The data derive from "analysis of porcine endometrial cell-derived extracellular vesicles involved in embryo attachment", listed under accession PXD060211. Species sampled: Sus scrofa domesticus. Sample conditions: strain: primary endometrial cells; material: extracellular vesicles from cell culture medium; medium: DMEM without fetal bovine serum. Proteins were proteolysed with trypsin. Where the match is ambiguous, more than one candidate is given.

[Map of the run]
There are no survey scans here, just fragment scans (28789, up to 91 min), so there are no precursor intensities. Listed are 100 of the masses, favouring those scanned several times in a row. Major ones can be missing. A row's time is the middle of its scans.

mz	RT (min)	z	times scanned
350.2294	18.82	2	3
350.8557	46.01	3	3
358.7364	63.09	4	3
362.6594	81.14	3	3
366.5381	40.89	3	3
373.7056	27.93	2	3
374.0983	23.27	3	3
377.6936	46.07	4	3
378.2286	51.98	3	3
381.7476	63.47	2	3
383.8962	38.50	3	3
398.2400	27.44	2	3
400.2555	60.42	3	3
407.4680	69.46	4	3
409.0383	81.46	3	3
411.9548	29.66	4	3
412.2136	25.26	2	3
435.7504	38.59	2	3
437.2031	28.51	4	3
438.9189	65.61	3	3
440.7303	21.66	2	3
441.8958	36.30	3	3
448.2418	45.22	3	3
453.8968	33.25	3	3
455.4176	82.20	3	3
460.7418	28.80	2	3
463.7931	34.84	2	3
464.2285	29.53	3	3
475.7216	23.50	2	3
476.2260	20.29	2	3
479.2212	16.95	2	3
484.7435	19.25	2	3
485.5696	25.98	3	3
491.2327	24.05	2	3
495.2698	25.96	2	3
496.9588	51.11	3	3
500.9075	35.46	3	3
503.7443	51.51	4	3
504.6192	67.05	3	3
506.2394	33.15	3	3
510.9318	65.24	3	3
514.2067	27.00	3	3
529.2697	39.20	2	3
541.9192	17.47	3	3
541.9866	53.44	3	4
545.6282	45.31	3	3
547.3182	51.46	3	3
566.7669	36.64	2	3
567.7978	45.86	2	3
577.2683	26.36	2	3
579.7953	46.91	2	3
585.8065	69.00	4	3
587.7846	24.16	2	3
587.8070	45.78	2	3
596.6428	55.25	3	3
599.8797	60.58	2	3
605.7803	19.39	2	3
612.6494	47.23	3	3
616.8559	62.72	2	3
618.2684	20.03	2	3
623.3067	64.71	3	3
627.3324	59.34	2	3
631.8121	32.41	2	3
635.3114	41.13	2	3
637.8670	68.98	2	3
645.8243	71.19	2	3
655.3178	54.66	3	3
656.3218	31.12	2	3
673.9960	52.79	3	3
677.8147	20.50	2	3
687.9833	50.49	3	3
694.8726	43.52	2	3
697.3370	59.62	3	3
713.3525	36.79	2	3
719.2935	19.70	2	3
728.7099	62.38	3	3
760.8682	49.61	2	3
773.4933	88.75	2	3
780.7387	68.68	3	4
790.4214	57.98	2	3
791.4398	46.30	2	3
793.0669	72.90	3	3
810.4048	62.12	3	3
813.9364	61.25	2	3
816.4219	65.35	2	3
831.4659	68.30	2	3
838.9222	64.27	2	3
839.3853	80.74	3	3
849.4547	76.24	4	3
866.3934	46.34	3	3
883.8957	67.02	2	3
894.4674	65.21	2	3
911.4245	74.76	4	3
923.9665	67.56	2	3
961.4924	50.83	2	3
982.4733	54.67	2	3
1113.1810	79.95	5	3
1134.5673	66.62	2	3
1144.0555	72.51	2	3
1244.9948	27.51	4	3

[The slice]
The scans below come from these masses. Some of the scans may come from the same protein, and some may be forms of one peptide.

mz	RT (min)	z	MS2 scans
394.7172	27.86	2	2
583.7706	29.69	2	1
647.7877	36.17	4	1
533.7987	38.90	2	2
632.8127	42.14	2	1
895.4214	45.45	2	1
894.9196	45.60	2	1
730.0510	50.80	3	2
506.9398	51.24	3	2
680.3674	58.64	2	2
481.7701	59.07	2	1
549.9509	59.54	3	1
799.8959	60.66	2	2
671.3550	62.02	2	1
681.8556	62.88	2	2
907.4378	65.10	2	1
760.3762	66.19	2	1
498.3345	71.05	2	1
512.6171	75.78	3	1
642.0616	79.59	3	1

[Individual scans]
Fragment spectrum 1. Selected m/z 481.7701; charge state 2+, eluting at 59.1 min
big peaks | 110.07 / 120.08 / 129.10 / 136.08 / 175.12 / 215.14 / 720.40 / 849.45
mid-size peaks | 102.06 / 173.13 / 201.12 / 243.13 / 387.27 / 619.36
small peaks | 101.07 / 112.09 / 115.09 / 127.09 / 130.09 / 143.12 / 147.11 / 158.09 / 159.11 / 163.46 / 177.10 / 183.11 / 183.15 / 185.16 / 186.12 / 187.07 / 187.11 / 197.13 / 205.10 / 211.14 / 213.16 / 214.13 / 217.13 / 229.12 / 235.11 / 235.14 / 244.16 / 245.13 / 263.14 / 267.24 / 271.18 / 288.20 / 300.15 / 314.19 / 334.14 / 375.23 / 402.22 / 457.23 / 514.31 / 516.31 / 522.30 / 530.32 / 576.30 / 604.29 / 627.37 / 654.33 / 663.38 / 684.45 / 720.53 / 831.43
Matched peaks: 175.12 [y1+ +R]; 288.20 [y2+ +L]; 387.27 [y3+ +V]; 516.31 [y4+ +E]; 663.38 [y5+ +F]; 720.40 [y6+ +G]; 849.45 [y7+ +E]; 243.13 [b2+ +IE]; 300.15 [b3+ +G]; 158.09 [y1-NH3+]; 271.18 [y2-NH3+]; 831.43 [y7-H2O+]; 215.14 [a2+]; 177.10 [internal GF-CO]; 185.16 [internal VL-CO]; 187.07 [internal EG]; 201.12 [internal EV-CO]; 205.10 [internal GF]; 213.16 [internal VL]; 229.12 [internal EV]; 334.14 [internal EGF]; 102.06 [E immonium]; 112.09 [R-NH3 immonium]; 120.08 [F immonium]
Leading candidate: IEGFEVLR (99%)
From: Protein phosphatase 1 regulatory subunit 7 (A0A8D1WKB8)

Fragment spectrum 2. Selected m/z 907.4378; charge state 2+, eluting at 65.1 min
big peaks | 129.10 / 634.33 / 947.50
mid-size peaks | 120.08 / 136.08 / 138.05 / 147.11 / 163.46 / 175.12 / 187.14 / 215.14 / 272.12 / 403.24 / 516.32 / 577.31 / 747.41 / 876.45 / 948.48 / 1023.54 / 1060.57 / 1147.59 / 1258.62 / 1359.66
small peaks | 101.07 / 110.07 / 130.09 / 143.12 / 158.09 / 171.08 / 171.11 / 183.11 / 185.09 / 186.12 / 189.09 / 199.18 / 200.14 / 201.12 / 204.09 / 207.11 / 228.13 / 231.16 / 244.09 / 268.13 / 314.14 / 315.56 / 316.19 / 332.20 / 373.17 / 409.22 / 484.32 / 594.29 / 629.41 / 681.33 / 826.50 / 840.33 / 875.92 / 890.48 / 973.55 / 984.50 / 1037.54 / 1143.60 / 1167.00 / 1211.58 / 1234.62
Matched peaks: 175.12 [y1+ +R]; 409.22 [y3+ +FS]; 577.31 [y5+ +PA]; 634.33 [y6+ +G]; 747.41 [y7+ +L]; 876.45 [y8+ +E]; 947.50 [y9+ +A]; 1060.57 [y10+ +I]; 189.09 [b2+ +ST]; 158.09 [y1-NH3+]; 171.08 [b2-H2O+]; 272.12 [b3-H2O+]; 373.17 [b4-H2O+]; 120.08 [F immonium]
Leading candidate: STTTTDM[+15.9949]IAELGPAFSR (99%)
From: ATP-dependent (S)-NAD(P)H-hydrate dehydratase (NAXD, A0A8D1IDM8)

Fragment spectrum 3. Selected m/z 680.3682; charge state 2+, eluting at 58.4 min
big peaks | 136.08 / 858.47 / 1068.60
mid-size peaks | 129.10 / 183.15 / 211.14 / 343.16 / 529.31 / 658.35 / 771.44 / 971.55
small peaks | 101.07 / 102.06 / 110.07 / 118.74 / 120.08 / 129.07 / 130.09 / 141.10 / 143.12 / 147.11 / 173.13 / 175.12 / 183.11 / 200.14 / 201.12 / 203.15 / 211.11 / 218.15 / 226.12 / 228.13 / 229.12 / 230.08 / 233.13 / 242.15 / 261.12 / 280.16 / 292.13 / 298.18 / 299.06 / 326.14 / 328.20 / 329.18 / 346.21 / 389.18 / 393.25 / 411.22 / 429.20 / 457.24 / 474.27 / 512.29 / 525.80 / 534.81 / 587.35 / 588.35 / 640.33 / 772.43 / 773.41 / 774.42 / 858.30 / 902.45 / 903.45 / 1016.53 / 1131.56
Matched peaks: 175.12 [y1+ +R]; 529.31 [y5+]; 658.35 [y6+ +E]; 771.44 [y7+ +I]; 858.47 [y8+ +S]; 971.55 [y9+ +L]; 1068.60 [y10+ +P]; 534.81 [y10++]; 129.07 [b2+ +GA]; 292.13 [b3+ +Y]; 389.18 [b4+ +P]; 512.29 [y5-NH3+]; 525.80 [y10-H2O++]; 101.07 [a2+]; 173.13 [internal LS-CO]; 183.11 [internal LS-H2O]; 183.15 [internal PL-CO]; 201.12 [internal LS]; 211.14 [internal PL]; 233.13 [internal YP-CO]; 261.12 [internal YP]; 280.16 [internal PLS-H2O]; 298.18 [internal PLS]; 102.06 [E immonium]; 136.08 [Y immonium]
Leading candidate: GAYPLSIEPTGVR (99%)
From: Ceruloplasmin (I3VKE6)
Another precursor seems to contribute: LNDLEDALQQAK, 2+, precursor 679.35. Ions: 147.11 [y1+]; 218.15 [y2+]; 228.13 [b2+]; 343.16 [b3+]; 346.21 [y3+]; 474.27 [y4+]; 587.35 [y5+]

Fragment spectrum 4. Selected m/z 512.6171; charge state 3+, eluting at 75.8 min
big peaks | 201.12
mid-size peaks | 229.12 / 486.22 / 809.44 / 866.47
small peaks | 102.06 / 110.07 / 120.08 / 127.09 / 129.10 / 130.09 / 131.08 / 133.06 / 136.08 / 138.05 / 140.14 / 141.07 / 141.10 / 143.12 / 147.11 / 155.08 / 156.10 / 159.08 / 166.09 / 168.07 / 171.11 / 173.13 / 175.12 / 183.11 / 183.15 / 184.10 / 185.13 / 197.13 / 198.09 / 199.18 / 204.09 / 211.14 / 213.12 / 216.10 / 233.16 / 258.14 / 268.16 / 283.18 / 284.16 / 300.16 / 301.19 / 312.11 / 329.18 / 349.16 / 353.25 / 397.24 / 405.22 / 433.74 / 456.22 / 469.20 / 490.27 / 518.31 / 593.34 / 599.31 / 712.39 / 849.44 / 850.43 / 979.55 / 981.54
Matched peaks: 175.12 [y1+ +R]; 349.16 [y2+ +C[+71.0371]]; 486.22 [y3+ +H]; 599.31 [y4+ +I]; 712.39 [y5+ +L]; 809.44 [y6+ +P]; 405.22 [y6++]; 866.47 [y7+ +G]; 433.74 [y7++]; 979.55 [y8+ +I]; 490.27 [y8++]; 229.12 [b2+ +DI]; 300.16 [b3+ +A]; 469.20 [y3-NH3+]; 849.44 [y7-NH3+]; 201.12 [a2+]; 127.09 [internal GP-CO]; 131.08 [internal AS-CO]; 141.07 [internal AS-H2O]; 143.12 [internal GL-CO]; 155.08 [internal GP]; 159.08 [internal AS]; 171.11 [internal GL]; 183.15 [internal PL-CO]; 185.13 [internal IA]; 198.09 [internal ASG-H2O]; 211.14 [internal PL]; 216.10 [internal ASG]; 258.14 [internal SGL]; 268.16 [internal IGP]; 312.11 [internal HC[+71.0371]]; 329.18 [internal IASG]; 110.07 [H immonium]
Leading candidate: DIASGLIGPLIHC[+71.0371]R (90%)
From: Ceruloplasmin (I3VKE6)

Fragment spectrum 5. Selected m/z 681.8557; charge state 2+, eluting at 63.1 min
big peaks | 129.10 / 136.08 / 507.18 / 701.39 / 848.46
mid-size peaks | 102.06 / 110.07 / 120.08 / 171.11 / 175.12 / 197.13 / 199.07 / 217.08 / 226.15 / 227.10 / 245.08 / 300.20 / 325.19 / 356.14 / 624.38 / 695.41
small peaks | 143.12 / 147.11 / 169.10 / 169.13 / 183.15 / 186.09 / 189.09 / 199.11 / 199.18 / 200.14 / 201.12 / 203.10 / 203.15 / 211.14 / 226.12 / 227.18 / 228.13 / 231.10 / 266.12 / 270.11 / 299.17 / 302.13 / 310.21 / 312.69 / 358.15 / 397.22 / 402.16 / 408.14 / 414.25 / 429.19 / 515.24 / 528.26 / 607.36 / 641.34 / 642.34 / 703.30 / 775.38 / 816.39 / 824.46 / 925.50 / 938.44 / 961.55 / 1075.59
Matched peaks: 175.12 [y1+ +R]; 701.39 [y6+]; 848.46 [y7+ +F]; 961.55 [y8+ +L]; 1075.59 [y9+ +N]; 217.08 [b2+ +DT]; 402.16 [b4+ +AN]; 515.24 [b5+ +L]; 199.07 [b2-H2O+]; 270.11 [b3-H2O+]; 189.09 [a2+]; 299.17 [internal ANL]; 120.08 [F immonium]
Leading candidate: DTANLFPQTSLR (99%)
From: Ceruloplasmin (I3VKE6)

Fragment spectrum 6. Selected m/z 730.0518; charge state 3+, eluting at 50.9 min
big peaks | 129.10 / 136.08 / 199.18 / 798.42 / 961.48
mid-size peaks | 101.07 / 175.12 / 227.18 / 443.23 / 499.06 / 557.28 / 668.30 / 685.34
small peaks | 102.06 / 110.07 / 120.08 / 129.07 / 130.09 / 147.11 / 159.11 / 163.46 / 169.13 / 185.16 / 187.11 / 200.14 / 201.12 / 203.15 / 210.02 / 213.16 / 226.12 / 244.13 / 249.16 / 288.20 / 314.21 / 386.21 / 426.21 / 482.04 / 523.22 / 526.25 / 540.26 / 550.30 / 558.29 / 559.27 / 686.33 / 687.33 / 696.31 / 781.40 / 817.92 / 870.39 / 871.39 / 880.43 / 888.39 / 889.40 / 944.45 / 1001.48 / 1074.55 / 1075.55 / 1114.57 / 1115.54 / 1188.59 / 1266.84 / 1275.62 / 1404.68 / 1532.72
Matched peaks: 175.12 [y1+ +R]; 386.21 [y3+ +PN]; 443.23 [y4+ +G]; 557.28 [y5+ +N]; 685.34 [y6+ +Q]; 798.42 [y7+ +L]; 961.48 [y8+ +Y]; 1074.55 [y9+ +I]; 1275.62 [y11+ +SN]; 227.18 [b2+ +LI]; 314.21 [b3+ +S]; 1114.57 [b10+]; 426.21 [y4-NH3+]; 540.26 [y5-NH3+]; 668.30 [y6-NH3+]; 781.40 [y7-NH3+]; 944.45 [y8-NH3+]; 199.18 [a2+]; 159.11 [internal SV-CO]; 187.11 [internal SV]; 201.12 [internal IS]; 244.13 [internal DK]; 101.07 [Q immonium]; 102.06 [E immonium]; 136.08 [Y immonium]; 1075.55 [y9+ M+1]
Leading candidate: LISVDKEQSNIYLQNGPNR (99%)
From: Ceruloplasmin (I3VKE6)

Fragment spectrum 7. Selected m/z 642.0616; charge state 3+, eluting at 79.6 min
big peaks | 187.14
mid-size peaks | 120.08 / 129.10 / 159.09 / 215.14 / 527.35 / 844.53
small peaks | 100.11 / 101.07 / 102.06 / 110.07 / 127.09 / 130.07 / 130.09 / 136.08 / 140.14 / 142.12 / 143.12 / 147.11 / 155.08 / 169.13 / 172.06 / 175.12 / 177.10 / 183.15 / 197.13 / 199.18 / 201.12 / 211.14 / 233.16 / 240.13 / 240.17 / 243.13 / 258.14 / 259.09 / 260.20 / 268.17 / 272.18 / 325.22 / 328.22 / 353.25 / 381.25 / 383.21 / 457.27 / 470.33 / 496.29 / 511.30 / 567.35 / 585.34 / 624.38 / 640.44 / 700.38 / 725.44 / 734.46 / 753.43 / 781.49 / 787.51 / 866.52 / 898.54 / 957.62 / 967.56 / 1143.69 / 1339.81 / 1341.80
Matched peaks: 147.11 [y1+ +K]; 260.20 [y2+ +I]; 187.14 [y3++ +I]; 470.33 [y4+ +P]; 527.35 [y5+ +G]; 640.44 [y6+ +L]; 787.51 [y7+ +F]; 844.53 [y8+ +G]; 957.62 [y9+ +L]; 1143.69 [y10+ +W]; 1339.81 [y12+ +PV]; 734.46 [y13++ +K]; 215.14 [b2+ +TI]; 328.22 [b3+ +I]; 457.27 [b4+ +E]; 967.56 [b8+]; 129.10 [y1-H2O+]; 130.09 [y1-NH3+]; 197.13 [b2-H2O+]; 567.35 [b5-H2O+]; 127.09 [internal GP-CO]; 155.08 [internal GP]; 183.15 [internal PI-CO]; 211.14 [internal PI]; 240.13 [internal EK-H2O]; 243.13 [internal IE]; 258.14 [internal EK]; 268.17 [internal LGP]; 325.22 [internal KPV]; 381.25 [internal LGPI]; 383.21 [internal PVW]; 496.29 [internal PVWL]; 511.30 [internal KPVW]; 700.38 [internal PVWLGF]; 102.06 [E immonium]; 120.08 [F immonium]; 159.09 [W immonium]
Leading candidate: TIIEKPVWLGFLGPIIK (99%)
From: Ceruloplasmin (I3VKE6)

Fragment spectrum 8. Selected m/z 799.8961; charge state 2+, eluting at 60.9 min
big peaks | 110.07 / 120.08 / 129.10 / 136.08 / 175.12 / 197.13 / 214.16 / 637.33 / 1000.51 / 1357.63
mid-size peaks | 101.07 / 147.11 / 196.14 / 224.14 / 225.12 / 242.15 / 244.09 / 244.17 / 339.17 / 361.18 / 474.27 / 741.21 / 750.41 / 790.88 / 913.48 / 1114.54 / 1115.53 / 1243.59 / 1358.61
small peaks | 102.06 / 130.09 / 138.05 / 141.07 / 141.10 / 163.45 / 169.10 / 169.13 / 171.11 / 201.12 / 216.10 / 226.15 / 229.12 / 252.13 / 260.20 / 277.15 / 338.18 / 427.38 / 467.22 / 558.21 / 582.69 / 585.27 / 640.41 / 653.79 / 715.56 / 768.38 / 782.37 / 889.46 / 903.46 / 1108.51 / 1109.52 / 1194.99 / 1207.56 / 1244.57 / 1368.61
Matched peaks: 175.12 [y1+ +R]; 361.18 [y3+ +GE]; 474.27 [y4+ +L]; 637.33 [y5+ +Y]; 750.41 [y6+ +L]; 913.48 [y7+ +Y]; 1000.51 [y8+ +S]; 1114.54 [y9+ +N]; 1243.59 [y10+ +E]; 1357.63 [y11+ +N]; 242.15 [b2+ +QL]; 224.14 [b2-H2O+]; 225.12 [b2-NH3+]; 338.18 [b3-H2O+]; 339.17 [b3-NH3+]; 467.22 [b4-H2O+]; 1108.51 [b9-NH3+]; 101.07 [a1+]; 214.16 [a2+]; 790.88 [prec-H2O++]; 171.11 [internal LG]; 216.10 [internal NE-CO]; 244.09 [internal NE]; 277.15 [internal YL]; 102.06 [E immonium]; 136.08 [Y immonium]; 1109.52 [b9-NH3+ M+1]
Leading candidate: QLNENSYLYLGER (99%)
From: Ceruloplasmin (I3VKE6)

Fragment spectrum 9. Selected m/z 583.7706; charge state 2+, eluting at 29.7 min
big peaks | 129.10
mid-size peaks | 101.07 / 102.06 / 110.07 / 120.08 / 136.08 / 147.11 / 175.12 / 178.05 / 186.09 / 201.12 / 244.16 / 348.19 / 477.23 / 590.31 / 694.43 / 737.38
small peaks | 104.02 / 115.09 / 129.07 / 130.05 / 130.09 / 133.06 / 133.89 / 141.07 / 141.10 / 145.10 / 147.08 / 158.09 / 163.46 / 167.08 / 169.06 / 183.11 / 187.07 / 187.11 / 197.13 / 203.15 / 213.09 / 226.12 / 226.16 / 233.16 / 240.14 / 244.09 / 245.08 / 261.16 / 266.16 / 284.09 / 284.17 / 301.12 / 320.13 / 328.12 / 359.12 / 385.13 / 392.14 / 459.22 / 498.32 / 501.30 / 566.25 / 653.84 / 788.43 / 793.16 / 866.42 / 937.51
Matched peaks: 147.11 [y1+ +K]; 261.16 [y2+ +N]; 348.19 [y3+ +S]; 477.23 [y4+ +E]; 590.31 [y5+ +I]; 737.38 [y6+ +F]; 866.42 [y7+ +E]; 186.09 [b2+ +AN]; 301.12 [b3+ +D]; 129.10 [y1-H2O+]; 130.09 [y1-NH3+]; 459.22 [y4-H2O+]; 169.06 [b2-NH3+]; 284.09 [b3-NH3+]; 158.09 [a2+]; 392.14 [internal DEF]; 102.06 [E immonium]; 120.08 [F immonium]
Leading candidate: ANDEFIESNK (99%)
From: Ceruloplasmin (I3VKE6)

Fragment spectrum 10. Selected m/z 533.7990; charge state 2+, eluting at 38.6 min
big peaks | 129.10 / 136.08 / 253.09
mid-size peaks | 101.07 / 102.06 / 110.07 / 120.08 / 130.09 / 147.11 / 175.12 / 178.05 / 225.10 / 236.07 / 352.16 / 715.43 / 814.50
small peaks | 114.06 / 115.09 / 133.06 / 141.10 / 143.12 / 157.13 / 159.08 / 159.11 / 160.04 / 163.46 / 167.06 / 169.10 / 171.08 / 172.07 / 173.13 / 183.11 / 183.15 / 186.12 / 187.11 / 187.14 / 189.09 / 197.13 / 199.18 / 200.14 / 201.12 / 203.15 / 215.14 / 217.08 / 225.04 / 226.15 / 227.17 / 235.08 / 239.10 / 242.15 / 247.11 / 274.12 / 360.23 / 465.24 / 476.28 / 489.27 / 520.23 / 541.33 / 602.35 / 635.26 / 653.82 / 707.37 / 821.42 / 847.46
Matched peaks: 147.11 [y1+ +K]; 360.23 [y3+ +NV]; 489.27 [y4+ +E]; 602.35 [y5+ +L]; 715.43 [y6+ +L]; 814.50 [y7+ +V]; 476.28 [y8++ +H]; 253.09 [b2+ +DH]; 352.16 [b3+ +V]; 465.24 [b4+ +L]; 707.37 [b6+ +LE]; 821.42 [b7+ +N]; 129.10 [y1-H2O+]; 130.09 [y1-NH3+]; 235.08 [b2-H2O+]; 225.10 [a2+]; 102.06 [E immonium]; 110.07 [H immonium]
Leading candidate: DHVLLENVK (99%)
From: ATP-dependent (S)-NAD(P)H-hydrate dehydratase (NAXD, A0A8D1IDM8)

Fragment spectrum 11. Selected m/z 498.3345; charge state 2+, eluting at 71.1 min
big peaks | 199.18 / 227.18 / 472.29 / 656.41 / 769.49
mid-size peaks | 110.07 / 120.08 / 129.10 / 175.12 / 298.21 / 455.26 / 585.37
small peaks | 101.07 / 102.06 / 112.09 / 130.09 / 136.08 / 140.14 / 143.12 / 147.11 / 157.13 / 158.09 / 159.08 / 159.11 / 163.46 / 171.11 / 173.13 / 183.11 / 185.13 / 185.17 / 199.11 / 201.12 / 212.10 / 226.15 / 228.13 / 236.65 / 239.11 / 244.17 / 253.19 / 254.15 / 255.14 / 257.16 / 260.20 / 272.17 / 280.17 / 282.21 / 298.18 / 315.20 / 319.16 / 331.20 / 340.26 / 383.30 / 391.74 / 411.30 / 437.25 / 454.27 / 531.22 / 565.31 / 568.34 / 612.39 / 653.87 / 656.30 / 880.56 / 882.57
Matched peaks: 175.12 [y1+ +R]; 472.29 [y4+ +PTV]; 236.65 [y4++]; 585.37 [y5+ +L]; 656.41 [y6+ +A]; 769.49 [y7+ +L]; 882.57 [y8+ +L]; 227.18 [b2+ +IL]; 340.26 [b3+ +L]; 411.30 [b4+ +A]; 158.09 [y1-NH3+]; 257.16 [y2-NH3+]; 454.27 [y4-H2O+]; 455.26 [y4-NH3+]; 228.13 [y4-NH3++]; 568.34 [y5-NH3+]; 199.18 [a2+]; 383.30 [a4+]; 157.13 [internal LA-CO]; 171.11 [internal PT-CO]; 173.13 [internal TV-CO]; 183.11 [internal TV-H2O]; 185.13 [internal LA]; 199.11 [internal PT]; 201.12 [internal TV]; 280.17 [internal PTV-H2O]; 298.18 [internal PTV]; 298.21 [internal LLA]; 112.09 [R-NH3 immonium]
Leading candidate: ILLALPTVR (99%)
From: Protein phosphatase 1 regulatory subunit 7 (A0A8D1WKB8)

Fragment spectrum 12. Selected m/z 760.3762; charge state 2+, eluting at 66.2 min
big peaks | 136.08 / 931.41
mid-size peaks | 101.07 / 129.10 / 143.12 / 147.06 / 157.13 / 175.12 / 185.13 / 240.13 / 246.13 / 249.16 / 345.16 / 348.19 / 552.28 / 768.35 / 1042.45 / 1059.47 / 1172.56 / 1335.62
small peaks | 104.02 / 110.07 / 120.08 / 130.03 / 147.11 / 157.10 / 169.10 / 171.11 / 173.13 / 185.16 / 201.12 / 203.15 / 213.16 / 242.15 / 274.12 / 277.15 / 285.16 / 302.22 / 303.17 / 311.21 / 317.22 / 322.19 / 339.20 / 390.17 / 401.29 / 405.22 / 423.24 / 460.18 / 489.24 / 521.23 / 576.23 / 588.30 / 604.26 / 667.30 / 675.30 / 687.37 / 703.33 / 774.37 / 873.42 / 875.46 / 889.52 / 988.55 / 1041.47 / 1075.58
Matched peaks: 175.12 [y1+ +R]; 322.19 [y2+ +F]; 423.24 [y3+ +T]; 552.28 [y4+ +E]; 667.30 [y5+ +D]; 768.35 [y6+ +T]; 931.41 [y7+ +Y]; 1059.47 [y8+ +Q]; 1172.56 [y9+ +L]; 1335.62 [y10+ +Y]; 185.13 [b2+ +AI]; 348.19 [b3+ +Y]; 1041.47 [y8-H2O+]; 1042.45 [y8-NH3+]; 521.23 [y8-H2O++]; 157.13 [a2+]; 242.15 [internal LQ]; 249.16 [internal IY-CO]; 277.15 [internal IY]; 405.22 [internal YLQ]; 101.07 [Q immonium]; 120.08 [F immonium]; 136.08 [Y immonium]
Leading candidate: AIYLQYTDETFR (99%)
From: Ceruloplasmin (I3VKE6)

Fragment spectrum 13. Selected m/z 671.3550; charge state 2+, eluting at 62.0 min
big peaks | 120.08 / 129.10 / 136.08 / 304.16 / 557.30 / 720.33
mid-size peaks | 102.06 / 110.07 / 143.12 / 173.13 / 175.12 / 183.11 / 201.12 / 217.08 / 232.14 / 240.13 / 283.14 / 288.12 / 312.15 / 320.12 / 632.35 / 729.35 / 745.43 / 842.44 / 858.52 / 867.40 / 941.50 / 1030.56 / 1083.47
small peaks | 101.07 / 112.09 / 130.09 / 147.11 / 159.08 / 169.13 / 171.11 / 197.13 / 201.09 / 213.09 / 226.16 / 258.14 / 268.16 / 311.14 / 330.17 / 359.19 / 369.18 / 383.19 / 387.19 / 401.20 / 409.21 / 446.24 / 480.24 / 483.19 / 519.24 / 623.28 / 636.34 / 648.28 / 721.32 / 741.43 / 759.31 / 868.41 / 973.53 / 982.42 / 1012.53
Matched peaks: 175.12 [y1+ +R]; 232.14 [y2+ +G]; 557.30 [y5+ +PLD]; 729.35 [y7+ +GD]; 842.44 [y8+ +L]; 941.50 [y9+ +V]; 1012.53 [y10+ +A]; 201.12 [b2+ +LS]; 330.17 [b3+ +E]; 401.20 [b4+ +A]; 183.11 [b2-H2O+]; 312.15 [b3-H2O+]; 383.19 [b4-H2O+]; 173.13 [a2+]; 288.12 [internal SEA]; 387.19 [internal SEAV]; 102.06 [E immonium]; 112.09 [R-NH3 immonium]
Leading candidate: LSEAVLGDPLDGR (99%)
From: ATP-dependent (S)-NAD(P)H-hydrate dehydratase (NAXD, A0A8D1IDM8)
Another precursor seems to contribute: GTVTDFPGFDER, 2+, precursor 670.81. Ions: 159.08 [b2+]; 258.14 [b3+]; 304.16 [y2+]; 359.19 [b4+]; 623.28 [y5+]; 720.33 [y6+]; 867.40 [y7+]; 1083.47 [y9+]

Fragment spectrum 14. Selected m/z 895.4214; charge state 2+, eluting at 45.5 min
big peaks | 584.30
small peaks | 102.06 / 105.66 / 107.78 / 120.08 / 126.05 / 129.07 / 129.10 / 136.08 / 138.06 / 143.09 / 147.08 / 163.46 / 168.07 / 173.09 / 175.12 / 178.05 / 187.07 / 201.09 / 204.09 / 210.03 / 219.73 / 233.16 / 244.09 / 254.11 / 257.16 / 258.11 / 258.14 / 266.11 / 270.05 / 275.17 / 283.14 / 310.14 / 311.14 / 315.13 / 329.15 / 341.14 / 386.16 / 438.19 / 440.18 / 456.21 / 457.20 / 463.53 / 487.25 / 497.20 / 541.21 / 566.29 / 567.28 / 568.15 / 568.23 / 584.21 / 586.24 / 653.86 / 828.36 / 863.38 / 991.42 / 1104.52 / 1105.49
Matched peaks: 275.17 [y2+ +QK]; 487.25 [y4+ +PD]; 584.30 [y5+ +P]; 828.36 [y7+ +ED]; 991.42 [y8+ +Y]; 1104.52 [y9+ +L]; 201.09 [b2+ +EA]; 329.15 [b4+ +AG]; 586.24 [b7+ +EGA]; 129.10 [y1-H2O+]; 257.16 [y2-H2O+]; 258.14 [y2-NH3+]; 566.29 [y5-H2O+]; 567.28 [y5-NH3+]; 254.11 [b3-H2O+]; 311.14 [b4-H2O+]; 440.18 [b5-H2O+]; 497.20 [b6-H2O+]; 568.23 [b7-H2O+]; 102.06 [a1+]; 173.09 [a2+]; 129.07 [internal AG]; 187.07 [internal GE]; 244.09 [internal DQ]; 258.11 [internal AGE]; 310.14 [internal DPP]; 315.13 [internal AGEG]; 341.14 [internal PDQ]; 136.08 [Y immonium]
Leading candidate: EAAGEGAVLYEDPPDQK as its M+1 isotope (99%)
From: DNA repair nuclease/redox regulator APEX1 (APEX1, A0A8D0YHX9)

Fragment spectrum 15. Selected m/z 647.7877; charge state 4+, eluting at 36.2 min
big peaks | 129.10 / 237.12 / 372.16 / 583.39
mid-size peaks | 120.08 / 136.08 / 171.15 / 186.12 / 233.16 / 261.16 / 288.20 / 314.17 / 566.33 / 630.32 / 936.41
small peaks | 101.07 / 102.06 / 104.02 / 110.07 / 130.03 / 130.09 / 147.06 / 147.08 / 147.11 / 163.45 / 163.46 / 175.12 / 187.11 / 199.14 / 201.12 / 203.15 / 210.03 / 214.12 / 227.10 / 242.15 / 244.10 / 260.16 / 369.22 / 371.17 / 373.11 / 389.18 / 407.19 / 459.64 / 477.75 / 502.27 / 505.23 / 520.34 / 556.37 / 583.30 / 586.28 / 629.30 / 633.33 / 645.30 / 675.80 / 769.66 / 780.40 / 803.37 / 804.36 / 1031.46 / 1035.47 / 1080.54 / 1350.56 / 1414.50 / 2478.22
Matched peaks: 175.12 [y1+ +R]; 505.23 [y4+ +ESN]; 633.33 [y5+ +K]; 780.40 [y6+ +F]; 675.80 [y11++]; 1031.46 [y17++]; 237.12 [a2+]; 102.06 [E immonium]; 120.08 [F immonium]; 136.08 [Y immonium]
Leading candidate: TYC[+71.0371]SEPEKVEPDNEDFKESNR as its M+1 isotope (90%)
From: Ceruloplasmin (I3VKE6)

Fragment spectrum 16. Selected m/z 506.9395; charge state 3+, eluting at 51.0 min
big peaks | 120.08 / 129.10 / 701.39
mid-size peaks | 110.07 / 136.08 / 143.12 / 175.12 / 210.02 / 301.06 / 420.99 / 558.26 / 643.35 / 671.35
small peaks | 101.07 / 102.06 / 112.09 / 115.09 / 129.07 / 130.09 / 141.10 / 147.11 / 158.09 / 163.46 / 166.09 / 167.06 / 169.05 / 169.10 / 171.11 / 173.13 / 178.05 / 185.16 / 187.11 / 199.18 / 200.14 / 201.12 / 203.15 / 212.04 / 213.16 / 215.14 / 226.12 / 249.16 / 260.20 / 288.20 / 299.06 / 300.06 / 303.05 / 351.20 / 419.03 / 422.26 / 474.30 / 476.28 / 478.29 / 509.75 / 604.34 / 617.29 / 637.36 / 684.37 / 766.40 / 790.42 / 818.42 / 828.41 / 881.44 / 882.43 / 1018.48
Compared with scan 5, the neutral mass is about 156.10 Da heavier. Recurring here: scan 5's y1+ and y6+. Moved by the same mass: that scan's b4+ to 558.26 (b5+ here), b5+ to 671.35 (b6+ here).
Matched peaks: 175.12 [y1+ +R]; 288.20 [y2+ +L]; 476.28 [y4+ +TS]; 604.34 [y5+ +Q]; 701.39 [y6+ +P]; 351.20 [y6++]; 558.26 [b5+]; 671.35 [b6+ +L]; 818.42 [b7+ +F]; 158.09 [y1-NH3+]; 684.37 [y6-NH3+]; 643.35 [a6+]; 790.42 [a7+]; 101.07 [Q immonium]; 112.09 [R-NH3 immonium]; 120.08 [F immonium]
Leading candidate: RDTANLFPQTSLR (99%)
From: Ceruloplasmin (I3VKE6)

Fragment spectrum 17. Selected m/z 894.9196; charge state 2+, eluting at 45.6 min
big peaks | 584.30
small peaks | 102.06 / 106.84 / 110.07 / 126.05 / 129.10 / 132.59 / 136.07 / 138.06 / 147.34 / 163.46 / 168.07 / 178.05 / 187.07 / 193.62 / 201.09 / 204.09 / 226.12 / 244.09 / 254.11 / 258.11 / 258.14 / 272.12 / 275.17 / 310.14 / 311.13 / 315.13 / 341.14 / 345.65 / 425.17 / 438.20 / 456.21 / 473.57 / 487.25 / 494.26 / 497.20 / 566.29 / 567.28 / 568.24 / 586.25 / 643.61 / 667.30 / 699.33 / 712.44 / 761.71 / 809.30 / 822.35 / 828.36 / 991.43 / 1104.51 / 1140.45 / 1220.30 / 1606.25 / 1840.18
Matched peaks: 275.17 [y2+ +QK]; 487.25 [y4+ +PD]; 584.30 [y5+ +P]; 699.33 [y6+ +D]; 828.36 [y7+ +E]; 991.43 [y8+ +Y]; 1104.51 [y9+ +L]; 201.09 [b2+ +EA]; 272.12 [b3+ +A]; 586.25 [b7+]; 129.10 [y1-H2O+]; 258.14 [y2-NH3+]; 566.29 [y5-H2O+]; 567.28 [y5-NH3+]; 254.11 [b3-H2O+]; 311.13 [b4-H2O+]; 497.20 [b6-H2O+]; 568.24 [b7-H2O+]; 667.30 [b8-H2O+]; 102.06 [a1+]; 187.07 [internal GE]; 244.09 [internal DQ]; 258.11 [internal AGE]; 310.14 [internal DPP]; 315.13 [internal AGEG]; 341.14 [internal PDQ]; 438.20 [internal PPDQ]; 136.07 [Y immonium]
Leading candidate: EAAGEGAVLYEDPPDQK (99%)
From: DNA repair nuclease/redox regulator APEX1 (APEX1, A0A8D0YHX9)

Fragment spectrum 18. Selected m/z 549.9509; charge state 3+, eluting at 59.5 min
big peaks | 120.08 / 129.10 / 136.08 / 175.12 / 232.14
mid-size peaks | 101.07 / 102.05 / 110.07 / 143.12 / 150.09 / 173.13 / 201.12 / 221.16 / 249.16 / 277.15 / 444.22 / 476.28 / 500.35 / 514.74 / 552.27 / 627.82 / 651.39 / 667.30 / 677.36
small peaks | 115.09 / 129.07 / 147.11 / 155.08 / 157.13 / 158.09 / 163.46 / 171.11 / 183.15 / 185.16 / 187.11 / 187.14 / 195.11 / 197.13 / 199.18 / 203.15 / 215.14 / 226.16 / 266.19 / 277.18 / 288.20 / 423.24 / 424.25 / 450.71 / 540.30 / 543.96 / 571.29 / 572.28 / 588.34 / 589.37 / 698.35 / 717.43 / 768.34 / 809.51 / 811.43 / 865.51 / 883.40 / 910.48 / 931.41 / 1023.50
Against scan 12, the neutral mass is about 128.09 Da heavier. Shared peaks include scan 12's y1+, y3+, y4+, y5+, y6+ and y7+. Shifted by that mass: scan 12's b3+ to 476.28 (b4+ here).
Matched peaks: 175.12 [y1+ +R]; 423.24 [y3+ +TF]; 552.27 [y4+ +E]; 667.30 [y5+ +D]; 768.34 [y6+ +T]; 931.41 [y7+ +Y]; 476.28 [b4+]; 589.37 [b5+ +L]; 717.43 [b6+ +Q]; 158.09 [y1-NH3+]; 101.07 [Q immonium]; 102.05 [E immonium]; 120.08 [F immonium]; 136.08 [Y immonium]
Leading candidate: KAIYLQYTDETFR (99%)
From: Ceruloplasmin (I3VKE6)

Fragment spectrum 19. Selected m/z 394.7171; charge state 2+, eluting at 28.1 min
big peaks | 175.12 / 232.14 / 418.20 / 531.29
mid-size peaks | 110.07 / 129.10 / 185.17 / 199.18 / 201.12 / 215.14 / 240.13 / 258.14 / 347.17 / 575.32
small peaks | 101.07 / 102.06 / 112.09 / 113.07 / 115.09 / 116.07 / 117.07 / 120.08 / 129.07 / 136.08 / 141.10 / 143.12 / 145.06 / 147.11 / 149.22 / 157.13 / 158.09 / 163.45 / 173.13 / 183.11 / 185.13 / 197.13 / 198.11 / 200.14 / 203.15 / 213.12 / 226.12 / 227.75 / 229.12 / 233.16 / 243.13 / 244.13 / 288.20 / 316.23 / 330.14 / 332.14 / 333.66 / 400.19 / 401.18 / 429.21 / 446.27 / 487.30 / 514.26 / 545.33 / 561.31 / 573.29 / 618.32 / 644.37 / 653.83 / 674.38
Matched peaks: 175.12 [y1+ +R]; 347.17 [y3+ +GD]; 418.20 [y4+ +A]; 531.29 [y5+ +L]; 644.37 [y6+ +L]; 145.06 [b2+ +SG]; 258.14 [b3+ +L]; 158.09 [y1-NH3+]; 330.14 [y3-NH3+]; 400.19 [y4-H2O+]; 401.18 [y4-NH3+]; 514.26 [y5-NH3+]; 240.13 [b3-H2O+]; 117.07 [a2+]; 101.07 [internal AG-CO]; 129.07 [internal AG]; 157.13 [internal LA-CO]; 185.13 [internal LA]; 112.09 [R-NH3 immonium]
Leading candidate: SGLLAGDR (65%) / GSLLAN[+0.9840]GR (15%)
The evidence is split between these peptides.
From: Na(+)/H(+) exchange regulatory cofactor NHE-RF1 (A0A480M1R3), if the peptide is right

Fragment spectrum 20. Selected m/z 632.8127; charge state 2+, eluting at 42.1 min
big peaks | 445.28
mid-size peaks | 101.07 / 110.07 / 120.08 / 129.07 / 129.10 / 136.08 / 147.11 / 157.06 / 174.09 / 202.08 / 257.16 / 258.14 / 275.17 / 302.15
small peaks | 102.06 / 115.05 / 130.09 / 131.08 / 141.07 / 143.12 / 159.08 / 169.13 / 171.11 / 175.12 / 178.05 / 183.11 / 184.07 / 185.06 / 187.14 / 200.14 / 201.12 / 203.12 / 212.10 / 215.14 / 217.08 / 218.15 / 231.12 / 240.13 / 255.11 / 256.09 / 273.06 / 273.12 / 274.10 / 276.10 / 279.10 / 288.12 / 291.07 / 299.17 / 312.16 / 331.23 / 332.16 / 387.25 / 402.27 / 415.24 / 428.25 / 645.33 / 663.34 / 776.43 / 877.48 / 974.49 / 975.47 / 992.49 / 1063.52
Matched peaks: 147.11 [y1+ +K]; 275.17 [y2+ +Q]; 445.28 [y4+ +GI]; 663.34 [y5+ +W[+31.9898]]; 776.43 [y6+ +L]; 877.48 [y7+ +T]; 992.49 [y8+ +D]; 1063.52 [y9+ +A]; 202.08 [b2+ +NS]; 273.12 [b3+ +A]; 129.10 [y1-H2O+]; 130.09 [y1-NH3+]; 257.16 [y2-H2O+]; 258.14 [y2-NH3+]; 428.25 [y4-NH3+]; 974.49 [y8-H2O+]; 975.47 [y8-NH3+]; 184.07 [b2-H2O+]; 185.06 [b2-NH3+]; 255.11 [b3-H2O+]; 256.09 [b3-NH3+]; 174.09 [a2+]; 131.08 [internal SA-CO]; 141.07 [internal SA-H2O]; 143.12 [internal GI-CO]; 159.08 [internal SA]; 171.11 [internal GI]; 187.14 [internal TL-CO]; 215.14 [internal TL]; 217.08 [internal DT]; 274.10 [internal SAD]; 276.10 [internal W[+31.9898]G]; 288.12 [internal ADT]; 299.17 [internal GIQ]; 332.16 [internal LW[+31.9898]]; 101.07 [Q immonium]
Leading candidate: NSADTLW[+31.9898]GIQK (90%)
From: Ceruloplasmin (I3VKE6)

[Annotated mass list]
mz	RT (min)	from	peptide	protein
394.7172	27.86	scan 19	SGLLAGDR (uncertain)	Na(+)/H(+) exchange regulatory cofactor NHE-RF1 (A0A480M1R3), if the peptide is right
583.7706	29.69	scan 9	ANDEFIESNK	Ceruloplasmin (I3VKE6)
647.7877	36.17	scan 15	TYC[+71.0371]SEPEKVEPDNEDFKESNR as its M+1 isotope	Ceruloplasmin (I3VKE6)
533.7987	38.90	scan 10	DHVLLENVK	NAXD
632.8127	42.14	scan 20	NSADTLW[+31.9898]GIQK	Ceruloplasmin (I3VKE6)
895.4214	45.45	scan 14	EAAGEGAVLYEDPPDQK as its M+1 isotope	APEX1
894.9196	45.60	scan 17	EAAGEGAVLYEDPPDQK	APEX1
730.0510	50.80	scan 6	LISVDKEQSNIYLQNGPNR	Ceruloplasmin (I3VKE6)
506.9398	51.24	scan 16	RDTANLFPQTSLR	Ceruloplasmin (I3VKE6)
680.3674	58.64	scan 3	GAYPLSIEPTGVR	Ceruloplasmin (I3VKE6)
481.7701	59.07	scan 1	IEGFEVLR	Protein phosphatase 1 regulatory subunit 7 (A0A8D1WKB8)
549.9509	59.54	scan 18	KAIYLQYTDETFR	Ceruloplasmin (I3VKE6)
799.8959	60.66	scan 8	QLNENSYLYLGER	Ceruloplasmin (I3VKE6)
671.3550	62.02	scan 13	LSEAVLGDPLDGR	NAXD
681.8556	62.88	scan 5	DTANLFPQTSLR	Ceruloplasmin (I3VKE6)
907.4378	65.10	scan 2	STTTTDM[+15.9949]IAELGPAFSR	NAXD
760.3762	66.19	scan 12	AIYLQYTDETFR	Ceruloplasmin (I3VKE6)
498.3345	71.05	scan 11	ILLALPTVR	Protein phosphatase 1 regulatory subunit 7 (A0A8D1WKB8)
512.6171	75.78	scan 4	DIASGLIGPLIHC[+71.0371]R	Ceruloplasmin (I3VKE6)
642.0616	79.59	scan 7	TIIEKPVWLGFLGPIIK	Ceruloplasmin (I3VKE6)

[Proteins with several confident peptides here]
- Scans 1 and 11: 2 peptides of Protein phosphatase 1 regulatory subunit 7 (A0A8D1WKB8). These scans cover residues 89-96 and 341-349 of its 358 residues.
- Scans 2, 10 and 13: 3 peptides of ATP-dependent (S)-NAD(P)H-hydrate dehydratase (NAXD, A0A8D1IDM8). These scans cover residues 157-165, 213-225 and 327-343 of its 347 residues.
- Scans 3, 4, 5, 6, 7, 8, 9, 12, 15, 16, 18 and 20: 12 peptides of Ceruloplasmin (I3VKE6). These scans cover residues 44-62, 69-98, 188-201, 238-258, 469-481, 672-684, 720-732, 948-957 and 1085-1095 of its 1100 residues.